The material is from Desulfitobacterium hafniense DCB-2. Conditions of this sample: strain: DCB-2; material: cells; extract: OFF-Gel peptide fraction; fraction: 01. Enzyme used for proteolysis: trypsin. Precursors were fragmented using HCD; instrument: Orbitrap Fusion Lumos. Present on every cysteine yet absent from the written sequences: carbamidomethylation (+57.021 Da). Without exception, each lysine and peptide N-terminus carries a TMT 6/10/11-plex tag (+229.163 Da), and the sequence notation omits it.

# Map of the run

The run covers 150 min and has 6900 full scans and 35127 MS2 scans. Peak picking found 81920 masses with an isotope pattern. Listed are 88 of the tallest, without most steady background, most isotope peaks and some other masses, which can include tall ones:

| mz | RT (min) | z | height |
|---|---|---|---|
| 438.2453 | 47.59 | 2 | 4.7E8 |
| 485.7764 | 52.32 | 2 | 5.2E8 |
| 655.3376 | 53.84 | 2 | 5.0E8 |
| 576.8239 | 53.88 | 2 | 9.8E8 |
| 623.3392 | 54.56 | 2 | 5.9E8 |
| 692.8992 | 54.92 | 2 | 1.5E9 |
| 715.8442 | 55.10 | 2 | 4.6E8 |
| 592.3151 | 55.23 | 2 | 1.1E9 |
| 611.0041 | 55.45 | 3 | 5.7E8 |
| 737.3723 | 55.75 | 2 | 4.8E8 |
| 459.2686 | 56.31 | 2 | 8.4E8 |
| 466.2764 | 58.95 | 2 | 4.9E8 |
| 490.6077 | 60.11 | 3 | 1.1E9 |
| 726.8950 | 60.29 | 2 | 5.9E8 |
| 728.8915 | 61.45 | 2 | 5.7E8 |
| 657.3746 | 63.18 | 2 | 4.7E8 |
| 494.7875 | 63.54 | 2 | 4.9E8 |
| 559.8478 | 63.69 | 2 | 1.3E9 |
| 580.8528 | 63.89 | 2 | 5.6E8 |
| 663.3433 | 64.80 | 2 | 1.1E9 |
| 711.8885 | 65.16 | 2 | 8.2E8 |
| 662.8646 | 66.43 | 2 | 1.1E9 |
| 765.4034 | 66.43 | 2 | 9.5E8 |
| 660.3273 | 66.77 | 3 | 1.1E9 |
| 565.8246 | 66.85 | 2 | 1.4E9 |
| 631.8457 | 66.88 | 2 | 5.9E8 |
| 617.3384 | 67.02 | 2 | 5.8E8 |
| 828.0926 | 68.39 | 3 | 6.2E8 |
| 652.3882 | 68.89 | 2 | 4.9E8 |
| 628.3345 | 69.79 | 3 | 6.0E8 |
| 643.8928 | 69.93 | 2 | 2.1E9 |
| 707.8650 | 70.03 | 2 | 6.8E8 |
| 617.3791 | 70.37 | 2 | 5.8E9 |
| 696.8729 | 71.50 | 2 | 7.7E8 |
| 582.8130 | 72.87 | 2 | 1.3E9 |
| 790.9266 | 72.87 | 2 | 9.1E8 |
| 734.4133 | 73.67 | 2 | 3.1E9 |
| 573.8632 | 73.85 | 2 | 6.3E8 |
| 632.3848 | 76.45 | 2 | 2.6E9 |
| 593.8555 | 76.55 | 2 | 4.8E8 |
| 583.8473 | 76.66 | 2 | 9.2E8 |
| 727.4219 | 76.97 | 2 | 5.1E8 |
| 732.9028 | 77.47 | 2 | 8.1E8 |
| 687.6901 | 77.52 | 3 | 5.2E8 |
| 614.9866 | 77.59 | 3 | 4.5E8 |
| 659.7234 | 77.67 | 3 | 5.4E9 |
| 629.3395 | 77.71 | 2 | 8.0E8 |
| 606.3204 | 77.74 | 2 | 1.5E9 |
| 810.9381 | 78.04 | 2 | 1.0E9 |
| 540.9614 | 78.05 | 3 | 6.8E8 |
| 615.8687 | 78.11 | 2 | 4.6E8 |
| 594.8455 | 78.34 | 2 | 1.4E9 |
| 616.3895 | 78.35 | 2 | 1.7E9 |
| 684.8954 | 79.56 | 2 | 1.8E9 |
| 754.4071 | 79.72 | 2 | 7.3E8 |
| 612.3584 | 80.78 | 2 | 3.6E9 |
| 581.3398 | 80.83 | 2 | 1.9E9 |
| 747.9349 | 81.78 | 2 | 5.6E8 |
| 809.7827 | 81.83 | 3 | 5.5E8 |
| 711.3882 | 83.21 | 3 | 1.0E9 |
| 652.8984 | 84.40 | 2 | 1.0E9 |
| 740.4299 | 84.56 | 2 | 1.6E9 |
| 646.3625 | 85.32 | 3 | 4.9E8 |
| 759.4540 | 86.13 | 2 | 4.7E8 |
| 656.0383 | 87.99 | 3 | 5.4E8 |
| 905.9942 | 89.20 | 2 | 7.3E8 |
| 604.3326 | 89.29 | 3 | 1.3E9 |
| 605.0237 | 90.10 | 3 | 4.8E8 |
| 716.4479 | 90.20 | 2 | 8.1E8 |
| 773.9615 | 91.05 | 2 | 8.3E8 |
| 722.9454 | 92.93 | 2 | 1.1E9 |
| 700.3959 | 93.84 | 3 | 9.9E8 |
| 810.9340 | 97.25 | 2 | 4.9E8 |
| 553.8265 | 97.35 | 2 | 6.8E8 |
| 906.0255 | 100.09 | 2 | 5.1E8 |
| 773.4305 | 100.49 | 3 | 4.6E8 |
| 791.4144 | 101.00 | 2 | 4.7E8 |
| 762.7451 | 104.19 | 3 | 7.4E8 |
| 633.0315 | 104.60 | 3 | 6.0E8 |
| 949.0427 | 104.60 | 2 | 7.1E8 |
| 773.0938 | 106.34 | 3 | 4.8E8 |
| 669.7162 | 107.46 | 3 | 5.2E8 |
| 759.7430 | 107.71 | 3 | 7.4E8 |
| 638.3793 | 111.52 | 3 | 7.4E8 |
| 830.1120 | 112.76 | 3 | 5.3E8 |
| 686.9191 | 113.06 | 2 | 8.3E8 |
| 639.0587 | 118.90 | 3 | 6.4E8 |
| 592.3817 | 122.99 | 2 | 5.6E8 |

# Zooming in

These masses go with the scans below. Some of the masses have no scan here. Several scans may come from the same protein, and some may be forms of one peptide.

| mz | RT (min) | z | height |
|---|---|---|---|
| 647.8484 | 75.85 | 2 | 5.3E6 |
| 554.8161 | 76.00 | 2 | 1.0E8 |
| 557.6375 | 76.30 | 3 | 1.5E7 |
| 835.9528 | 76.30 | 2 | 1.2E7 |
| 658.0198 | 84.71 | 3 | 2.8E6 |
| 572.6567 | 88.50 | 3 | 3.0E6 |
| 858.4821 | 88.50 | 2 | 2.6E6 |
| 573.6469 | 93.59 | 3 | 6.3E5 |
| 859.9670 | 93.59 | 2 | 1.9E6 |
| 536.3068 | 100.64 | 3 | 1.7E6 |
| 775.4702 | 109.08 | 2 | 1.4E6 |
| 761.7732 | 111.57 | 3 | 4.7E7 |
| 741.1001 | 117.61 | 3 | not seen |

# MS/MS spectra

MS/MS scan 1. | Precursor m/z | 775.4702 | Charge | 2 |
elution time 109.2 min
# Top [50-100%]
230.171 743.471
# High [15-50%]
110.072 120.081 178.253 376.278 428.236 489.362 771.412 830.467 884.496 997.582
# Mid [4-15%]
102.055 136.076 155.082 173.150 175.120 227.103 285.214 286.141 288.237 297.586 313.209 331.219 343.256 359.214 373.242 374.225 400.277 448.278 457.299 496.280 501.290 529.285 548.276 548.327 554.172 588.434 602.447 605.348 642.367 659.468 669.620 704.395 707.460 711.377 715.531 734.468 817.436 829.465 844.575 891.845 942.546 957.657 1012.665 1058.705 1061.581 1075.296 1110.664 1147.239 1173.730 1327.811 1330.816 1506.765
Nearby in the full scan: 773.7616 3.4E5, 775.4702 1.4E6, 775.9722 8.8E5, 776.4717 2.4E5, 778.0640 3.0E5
Marked peaks:
743.471 → precursor-64^2
230.171 → cleaved tag
376.278 → y1
489.362 → y2
771.412 → b5-64
884.496 → b6-64
997.582 → b7-64
428.236 → b2-64
715.531 → y4
957.657 → y6
1110.664 → b8-64
844.575 → y5
602.447 → y3
1173.730 → y8
529.285 → b3-64
1058.705 → y7
642.367 → b4-64
1061.581 → b7
102.055 → immonium E
Sequence: M[Oxidation]DTLELLLK
Assignment confidence: very high, 99%
Source protein: XkdN-like protein (Dhaf_4806, B8FZ49)

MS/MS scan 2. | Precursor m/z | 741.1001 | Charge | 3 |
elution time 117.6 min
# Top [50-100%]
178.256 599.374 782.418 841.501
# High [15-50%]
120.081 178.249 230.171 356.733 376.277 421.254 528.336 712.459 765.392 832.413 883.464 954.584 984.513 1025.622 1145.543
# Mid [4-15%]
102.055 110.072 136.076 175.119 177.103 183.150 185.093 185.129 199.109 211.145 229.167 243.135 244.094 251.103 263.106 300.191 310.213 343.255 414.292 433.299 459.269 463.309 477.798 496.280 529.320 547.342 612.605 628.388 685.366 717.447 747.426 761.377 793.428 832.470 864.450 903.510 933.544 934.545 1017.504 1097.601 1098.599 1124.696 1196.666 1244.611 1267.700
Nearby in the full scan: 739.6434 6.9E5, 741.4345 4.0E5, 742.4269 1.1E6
Marked peaks:
841.501 → b6
782.418 → y7
599.374 → b4
230.171 → cleaved tag
712.459 → b5
984.513 → y9
1025.622 → b8
954.584 → b7
528.336 → b3
883.464 → y8
765.392 → y7-17
102.055 → immonium E
459.269 → y4
175.119 → y1
685.366 → y6
1098.599 → y10 13C
243.135 → int. LE
1097.601 → y10
1196.666 → y11
199.109 → int. TP
414.292 → b2
185.129 → int. AL
1267.700 → y12
1124.696 → b9
Sequence: ALNALELAVLTTPPEQGVR
Assignment confidence: very high, 98%
Source protein: Replication-associated recombination protein A (Dhaf_3583, B8FQR3)

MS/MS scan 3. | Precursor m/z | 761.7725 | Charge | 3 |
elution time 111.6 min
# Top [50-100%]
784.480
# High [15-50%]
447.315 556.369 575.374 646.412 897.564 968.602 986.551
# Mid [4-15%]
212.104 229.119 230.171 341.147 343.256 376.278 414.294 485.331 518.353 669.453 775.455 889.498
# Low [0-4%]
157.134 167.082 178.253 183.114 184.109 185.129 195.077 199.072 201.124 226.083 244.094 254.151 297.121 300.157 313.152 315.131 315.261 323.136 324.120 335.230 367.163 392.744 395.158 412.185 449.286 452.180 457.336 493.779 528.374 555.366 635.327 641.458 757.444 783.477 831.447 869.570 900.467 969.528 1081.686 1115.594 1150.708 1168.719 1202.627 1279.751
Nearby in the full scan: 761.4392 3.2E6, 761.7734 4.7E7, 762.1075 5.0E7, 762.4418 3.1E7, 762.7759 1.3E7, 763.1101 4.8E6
Marked peaks:
784.480 → b6
556.369 → b4
575.374 → y4
986.551 → y8
968.602 → b8
646.412 → y5
897.564 → b7
447.315 → y2
485.331 → b3
376.278 → y1
669.453 → b5
212.104 → int. PN
230.171 → cleaved tag
341.147 → int. EPN
414.294 → b2
518.353 → y3
775.455 → y6
343.256 → b1
229.119 → int. ID
889.498 → y7
1081.686 → b9
244.094 → int. NE
201.124 → int. LS
315.261 → a1
300.157 → int. AID
757.444 → y6-18
1202.627 → y10
1150.708 → b10-18
412.185 → int. PNEA
184.109 → int. PN-28
323.136 → int. EPN-18
869.570 → a7
1279.751 → b11-18
157.134 → int. AI-28
315.131 → int. NEA
969.528 → y8-17
1115.594 → y9
297.121 → int. NEA-18
493.779 → y8^2
185.129 → int. AI
226.083 → int. NE-18
528.374 → a4
1168.719 → b10
457.336 → a3
183.114 → int. LS-18
641.458 → a5
Sequence: IAAAIDIALSEPNEAGAAK
Assignment confidence: very high, 99%
Source protein: Serine hydroxymethyltransferase (glyA, B8FZ69)

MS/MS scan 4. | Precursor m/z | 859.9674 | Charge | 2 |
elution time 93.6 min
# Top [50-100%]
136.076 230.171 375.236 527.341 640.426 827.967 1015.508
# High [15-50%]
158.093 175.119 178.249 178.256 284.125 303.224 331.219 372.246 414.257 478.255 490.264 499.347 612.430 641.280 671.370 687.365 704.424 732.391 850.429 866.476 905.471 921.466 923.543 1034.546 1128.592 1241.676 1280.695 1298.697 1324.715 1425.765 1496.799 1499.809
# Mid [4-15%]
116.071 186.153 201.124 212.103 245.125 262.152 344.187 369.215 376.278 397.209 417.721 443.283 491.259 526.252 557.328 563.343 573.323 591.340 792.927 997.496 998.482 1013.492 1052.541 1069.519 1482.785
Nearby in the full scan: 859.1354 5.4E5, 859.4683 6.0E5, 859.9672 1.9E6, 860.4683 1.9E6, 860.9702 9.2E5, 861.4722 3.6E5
Marked peaks:
1015.508 → y9
827.967 → precursor-64^2
375.236 → y3
230.171 → cleaved tag
640.426 → b4-64
527.341 → b3-64
414.257 → b2-64
175.119 → y1
1324.715 → y12-64
303.224 → a1
331.219 → b1
641.280 → int. PGEIED
1280.695 → b10-64
1128.592 → y10
704.424 → b4
1241.676 → y11
490.264 → y4
732.391 → y6
284.125 → int. PGE
923.543 → b7-64
478.255 → b2
158.093 → y1-17
591.340 → b3
245.125 → y2-17
397.209 → int. LPGE
262.152 → y2
526.252 → int. PGEIE
563.343 → a3
997.496 → y9-18
998.482 → y9-17
573.323 → b3-18
Sequence: TM[Oxidation]LLPGEIEDISR
Assignment confidence: very high, 99%
Source protein: XkdN-like protein (Dhaf_4806, B8FZ49)

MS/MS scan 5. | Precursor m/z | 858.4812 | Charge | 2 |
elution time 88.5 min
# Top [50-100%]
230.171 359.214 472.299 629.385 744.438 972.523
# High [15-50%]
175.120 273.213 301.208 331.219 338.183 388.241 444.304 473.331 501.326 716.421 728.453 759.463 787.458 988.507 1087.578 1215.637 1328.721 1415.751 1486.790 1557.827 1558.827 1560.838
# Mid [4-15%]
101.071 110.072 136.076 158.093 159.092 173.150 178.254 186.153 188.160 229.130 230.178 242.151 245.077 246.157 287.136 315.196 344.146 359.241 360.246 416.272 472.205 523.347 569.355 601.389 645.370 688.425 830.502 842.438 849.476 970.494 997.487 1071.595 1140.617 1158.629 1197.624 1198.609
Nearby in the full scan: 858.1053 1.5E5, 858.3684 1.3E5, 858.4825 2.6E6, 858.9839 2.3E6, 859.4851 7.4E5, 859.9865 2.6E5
Marked peaks:
230.171 → cleaved tag
744.438 → y7
972.523 → b7
629.385 → b4
388.241 → b2
175.120 → y1
301.208 → b1
1087.578 → y10
1415.751 → y13
501.326 → b3
273.213 → a1
1215.637 → y11
728.453 → b5
988.507 → y9
473.331 → a3
1328.721 → y12
360.246 → a2
1071.595 → b8
645.370 → y6
1197.624 → y11-18
344.146 → int. VED
601.389 → a4
245.077 → int. ED
1140.617 → b9-18
229.130 → y2-17
287.136 → int. SQA
246.157 → y2
970.494 → y9-18
849.476 → precursor-18^2
158.093 → y1-17
1198.609 → y11-17
101.071 → immonium Q
359.241 → y3
1158.629 → b9
242.151 → int. IQ
842.438 → y8-17
472.205 → int. QVED
Sequence: ASIQVEDVSQALAR
Assignment confidence: very high, 99%
Source protein: DUF4349 domain-containing protein (Dhaf_2837, B8FXE2)

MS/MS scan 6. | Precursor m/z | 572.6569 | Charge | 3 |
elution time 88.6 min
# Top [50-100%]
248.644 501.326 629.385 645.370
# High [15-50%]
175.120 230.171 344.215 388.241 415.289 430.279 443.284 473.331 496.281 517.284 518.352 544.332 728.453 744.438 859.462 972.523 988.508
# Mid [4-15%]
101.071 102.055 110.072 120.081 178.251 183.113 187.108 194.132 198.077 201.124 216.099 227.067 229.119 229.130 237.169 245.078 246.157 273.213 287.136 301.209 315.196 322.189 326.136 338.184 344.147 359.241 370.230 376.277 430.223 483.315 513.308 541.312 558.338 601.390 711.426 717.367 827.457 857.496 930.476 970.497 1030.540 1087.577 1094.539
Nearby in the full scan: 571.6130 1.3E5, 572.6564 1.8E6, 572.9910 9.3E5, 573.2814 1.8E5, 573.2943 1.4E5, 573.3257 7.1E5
The same neutral mass as scan 5, in a different charge state and at about the same time. The peaks in common include that scan's b7, y1, y2, y3, y6, y7, y9 and y10.
Marked peaks:
629.385 → b4
645.370 → y6
501.326 → b3
388.241 → b2
859.462 → y8
972.523 → b7
230.171 → cleaved tag
988.508 → y9
175.120 → y1
744.438 → y7
430.279 → y4
473.331 → a3
728.453 → b5
558.338 → y5
301.209 → b1
601.390 → a4
287.136 → int. SQA
101.071 → immonium Q
216.099 → int. SQ
1087.577 → y10
246.157 → y2
359.241 → y3
344.147 → int. VED
102.055 → immonium E
187.108 → int. VS
245.078 → int. ED
857.496 → b6
229.130 → y2-17
227.067 → int. ED-18
970.497 → y9-18
183.113 → int. SI-18
229.119 → int. VE
483.315 → b3-18
273.213 → a1
370.230 → b2-18
541.312 → y5-17
711.426 → b5-17
201.124 → int. SI
326.136 → int. VED-18
Sequence: ASIQVEDVSQALAR
Assignment confidence: very high, 99%
Source protein: DUF4349 domain-containing protein (Dhaf_2837, B8FXE2)

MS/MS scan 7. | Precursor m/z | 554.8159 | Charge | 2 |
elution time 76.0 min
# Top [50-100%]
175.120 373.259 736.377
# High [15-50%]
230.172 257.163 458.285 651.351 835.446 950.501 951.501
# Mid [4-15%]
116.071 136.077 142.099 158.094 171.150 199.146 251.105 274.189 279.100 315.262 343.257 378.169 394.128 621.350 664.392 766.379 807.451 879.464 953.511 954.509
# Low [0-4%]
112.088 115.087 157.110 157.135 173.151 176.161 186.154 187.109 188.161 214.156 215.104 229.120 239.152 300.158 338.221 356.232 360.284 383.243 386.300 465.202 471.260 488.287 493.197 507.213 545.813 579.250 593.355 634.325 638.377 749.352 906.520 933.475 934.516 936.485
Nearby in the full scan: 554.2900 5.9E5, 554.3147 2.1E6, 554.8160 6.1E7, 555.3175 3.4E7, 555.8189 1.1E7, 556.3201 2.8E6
Marked peaks:
736.377 → b4
175.120 → y1
373.259 → y3
458.285 → b2
230.172 → cleaved tag
651.351 → y5
835.446 → b5
257.163 → y2-17
394.128 → int. DYD
158.094 → y1-17
315.262 → a1
343.257 → b1
766.379 → y6
621.350 → b3
279.100 → int. DY
274.189 → y2
171.150 → int. VV-28
251.105 → int. DY-28
136.077 → immonium Y
807.451 → a5
199.146 → int. VV
378.169 → int. YDV
356.232 → y3-17
493.197 → int. DYDV
488.287 → y4
471.260 → y4-17
593.355 → a3
934.516 → b6
112.088 → immonium R-17
187.109 → int. DV-28
749.352 → y6-17
157.110 → y1-18
215.104 → int. DV
906.520 → a6
634.325 → y5-17
545.813 → precursor-18^2
Sequence: IDYDVVR
Assignment confidence: very high, 99%
Source protein: Serine hydroxymethyltransferase (glyA, B8FZ69)

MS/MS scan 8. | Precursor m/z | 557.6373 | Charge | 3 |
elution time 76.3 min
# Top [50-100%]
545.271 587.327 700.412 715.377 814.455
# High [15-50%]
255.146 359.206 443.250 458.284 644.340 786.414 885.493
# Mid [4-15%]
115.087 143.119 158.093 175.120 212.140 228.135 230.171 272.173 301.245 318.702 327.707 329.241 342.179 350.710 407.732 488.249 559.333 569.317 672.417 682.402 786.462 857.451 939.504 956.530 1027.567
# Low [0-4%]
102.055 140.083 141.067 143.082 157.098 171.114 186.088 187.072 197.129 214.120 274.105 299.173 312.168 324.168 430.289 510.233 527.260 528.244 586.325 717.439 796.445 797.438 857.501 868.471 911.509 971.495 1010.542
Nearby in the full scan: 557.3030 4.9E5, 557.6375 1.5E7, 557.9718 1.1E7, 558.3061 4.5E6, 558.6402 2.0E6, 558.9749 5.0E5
Marked peaks:
587.327 → b3
545.271 → y5
814.455 → b5
700.412 → b4
715.377 → y7
644.340 → y6
255.146 → y2-17
885.493 → b6
359.206 → y3
458.284 → b2
786.414 → y8
956.530 → b7
559.333 → a3
329.241 → b1
272.173 → y2
342.179 → y3-17
228.135 → int. LN
488.249 → y4
175.120 → y1
143.119 → int. AV-28
672.417 → a4
1027.567 → b8
857.451 → y9
569.317 → b3-18
682.402 → b4-18
230.171 → cleaved tag
158.093 → y1-17
786.462 → a5
115.087 → int. AA-28
939.504 → b7-17
301.245 → a1
187.072 → int. GE
143.082 → int. AA
186.088 → int. NA
528.244 → y5-17
274.105 → int. GES
796.445 → b5-18
157.098 → int. VG
857.501 → a6
971.495 → y10
527.260 → y5-18
430.289 → a2
171.114 → int. AV
1010.542 → b8-17
299.173 → int. LNA
102.055 → immonium E
868.471 → b6-17
214.120 → int. AAA
Sequence: VEELNAAAVGESPR
Assignment confidence: very high, 99%
Source protein: DUF4349 domain-containing protein (Dhaf_2837, B8FXE2)

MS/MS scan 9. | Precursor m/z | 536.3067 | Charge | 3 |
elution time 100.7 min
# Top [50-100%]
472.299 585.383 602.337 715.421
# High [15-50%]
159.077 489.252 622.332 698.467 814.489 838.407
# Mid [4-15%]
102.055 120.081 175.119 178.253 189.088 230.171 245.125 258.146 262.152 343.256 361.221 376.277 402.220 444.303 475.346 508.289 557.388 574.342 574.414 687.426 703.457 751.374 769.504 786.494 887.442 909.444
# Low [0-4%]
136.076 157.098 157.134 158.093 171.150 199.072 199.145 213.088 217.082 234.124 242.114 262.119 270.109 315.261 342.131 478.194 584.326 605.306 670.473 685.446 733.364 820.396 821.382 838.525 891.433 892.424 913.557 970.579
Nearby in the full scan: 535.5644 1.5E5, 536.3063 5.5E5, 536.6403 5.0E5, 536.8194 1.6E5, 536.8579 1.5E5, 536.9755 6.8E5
Marked peaks:
585.383 → b3
472.299 → b2
698.467 → b4
159.077 → int. AS
622.332 → y5
838.407 → y7
230.171 → cleaved tag
909.444 → y8
175.119 → y1
557.388 → a3
262.152 → y2
361.221 → y3
769.504 → b5
343.256 → b1
120.081 → immonium F
508.289 → y4
751.374 → y6
444.303 → a2
102.055 → immonium E
245.125 → y2-17
189.088 → int. SE-28
217.082 → int. SE
838.525 → b6-18
315.261 → a1
892.424 → y8-17
234.124 → int. NF-28
605.306 → y5-17
891.433 → y8-18
733.364 → y6-18
670.473 → a4
262.119 → int. NF
820.396 → y7-18
821.382 → y7-17
158.093 → y1-17
478.194 → int. SENF
199.072 → int. SE-18
Sequence: IELIASENFVSR
Assignment confidence: very high, 99%
Source protein: Serine hydroxymethyltransferase (glyA, B8FZ69)

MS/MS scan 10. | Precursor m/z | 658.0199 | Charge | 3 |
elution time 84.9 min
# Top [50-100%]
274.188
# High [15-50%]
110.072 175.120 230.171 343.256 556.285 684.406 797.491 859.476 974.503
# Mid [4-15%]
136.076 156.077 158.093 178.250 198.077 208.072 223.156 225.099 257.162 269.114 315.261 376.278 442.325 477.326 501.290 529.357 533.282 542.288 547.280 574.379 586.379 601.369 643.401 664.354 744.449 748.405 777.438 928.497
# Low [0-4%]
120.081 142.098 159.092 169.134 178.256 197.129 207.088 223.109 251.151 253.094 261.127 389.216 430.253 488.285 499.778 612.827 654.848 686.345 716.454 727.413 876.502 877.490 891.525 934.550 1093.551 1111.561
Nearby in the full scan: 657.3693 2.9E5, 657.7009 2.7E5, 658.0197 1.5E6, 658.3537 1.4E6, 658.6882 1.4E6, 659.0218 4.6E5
Marked peaks:
274.188 → y2
110.072 → immonium H
974.503 → b8
230.171 → cleaved tag
797.491 → y7-64
684.406 → y6-64
859.476 → b7
175.120 → y1
343.256 → b1
556.285 → b9^2
442.325 → b2
225.099 → int. N[Deamidated]H-28
643.401 → b5
315.261 → a1
529.357 → b3
601.369 → y5
547.280 → b9-18^2
257.162 → y2-17
744.449 → b6
158.093 → y1-17
586.379 → b4
223.156 → int. HL-28
748.405 → y6
612.827 → b10^2
934.550 → y8-64
686.345 → b11^2
389.216 → y3
251.151 → int. HL
488.285 → y4
253.094 → int. N[Deamidated]H
1093.551 → b9-18
261.127 → int. LM[Oxidation]
1111.561 → b9
499.778 → y8^2
716.454 → a6
Sequence: IVSGGTDN[Deamidated]HLM[Oxidation]LVDVR
Assignment confidence: very high, 99%
Source protein: Serine hydroxymethyltransferase (glyA, B8FZ69)

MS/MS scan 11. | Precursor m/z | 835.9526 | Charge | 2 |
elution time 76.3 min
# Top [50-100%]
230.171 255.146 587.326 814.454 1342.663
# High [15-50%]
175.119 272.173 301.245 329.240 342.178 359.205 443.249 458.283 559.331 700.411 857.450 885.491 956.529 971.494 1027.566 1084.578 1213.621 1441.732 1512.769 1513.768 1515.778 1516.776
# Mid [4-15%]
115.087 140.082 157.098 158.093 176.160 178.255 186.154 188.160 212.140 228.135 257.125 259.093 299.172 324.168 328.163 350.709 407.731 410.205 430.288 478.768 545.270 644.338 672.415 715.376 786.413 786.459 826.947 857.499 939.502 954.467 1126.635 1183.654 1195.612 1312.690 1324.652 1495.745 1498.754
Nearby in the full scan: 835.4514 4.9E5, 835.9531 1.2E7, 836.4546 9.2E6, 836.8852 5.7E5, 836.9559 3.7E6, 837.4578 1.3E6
The same neutral mass as scan 8, in a different charge state and at about the same time. Shared peaks include scan 8's y2, y3, y5, y6, y7, y8, y9 and y10.
Marked peaks:
230.171 → cleaved tag
587.326 → b3
1342.663 → y13
814.454 → b5
255.146 → y2-17
956.529 → b7
1027.566 → b8
885.491 → b6
458.283 → b2
1084.578 → y11
359.205 → y3
301.245 → a1
1213.621 → y12
329.240 → b1
700.411 → b4
971.494 → y10
272.173 → y2
559.331 → a3
175.119 → y1
857.450 → y9
342.178 → y3-17
786.413 → y8
545.270 → y5
715.376 → y7
430.288 → a2
1126.635 → b9
644.338 → y6
158.093 → y1-17
954.467 → y10-17
672.415 → a4
1324.652 → y13-18
826.947 → precursor-18^2
328.163 → int. NAAA
786.459 → a5
228.135 → int. LN
1312.690 → b11
1183.654 → b10
299.172 → int. LNA
857.499 → a6
259.093 → int. EE
157.098 → int. VG
1195.612 → y12-18
257.125 → int. NAA
939.502 → b7-17
Sequence: VEELNAAAVGESPR
Assignment confidence: very high, 99%
Source protein: DUF4349 domain-containing protein (Dhaf_2837, B8FXE2)

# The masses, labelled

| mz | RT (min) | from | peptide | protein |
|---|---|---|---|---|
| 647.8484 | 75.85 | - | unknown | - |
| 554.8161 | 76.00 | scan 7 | IDYDVVR | glyA |
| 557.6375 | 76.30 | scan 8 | VEELNAAAVGESPR | DUF4349 domain-containing protein (B8FXE2) |
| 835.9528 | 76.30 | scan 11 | VEELNAAAVGESPR | DUF4349 domain-containing protein (B8FXE2) |
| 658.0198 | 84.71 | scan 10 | IVSGGTDN[Deamidated]HLM[Oxidation]LVDVR | glyA |
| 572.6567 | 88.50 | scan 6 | ASIQVEDVSQALAR | DUF4349 domain-containing protein (B8FXE2) |
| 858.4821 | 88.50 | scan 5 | ASIQVEDVSQALAR | DUF4349 domain-containing protein (B8FXE2) |
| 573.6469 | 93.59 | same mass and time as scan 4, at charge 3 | TM[Oxidation]LLPGEIEDISR | XkdN-like protein (B8FZ49) |
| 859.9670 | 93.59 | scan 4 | TM[Oxidation]LLPGEIEDISR | XkdN-like protein (B8FZ49) |
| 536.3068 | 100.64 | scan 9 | IELIASENFVSR | glyA |
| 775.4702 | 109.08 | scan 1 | M[Oxidation]DTLELLLK | XkdN-like protein (B8FZ49) |
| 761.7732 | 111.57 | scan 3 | IAAAIDIALSEPNEAGAAK | glyA |
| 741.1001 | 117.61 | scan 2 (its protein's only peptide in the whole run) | ALNALELAVLTTPPEQGVR | Replication-associated recombination protein A (B8FQR3) (rests on one peptide) |

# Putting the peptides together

- Scans 1 and 4: 2 peptides of XkdN-like protein (Dhaf_4806, B8FZ49). These scans cover residues 1-9 and 91-103 of its 122 residues.
- Scans 3, 7, 9 and 10: 4 peptides of Serine hydroxymethyltransferase (glyA, B8FZ69). These scans cover residues 30-41, 154-160, 307-322 and 380-398 of its 417 residues.
- Scans 5, 6, 8 and 11: 2 peptides of DUF4349 domain-containing protein (Dhaf_2837, B8FXE2). These scans cover residues 46-59 and 221-234 of its 439 residues.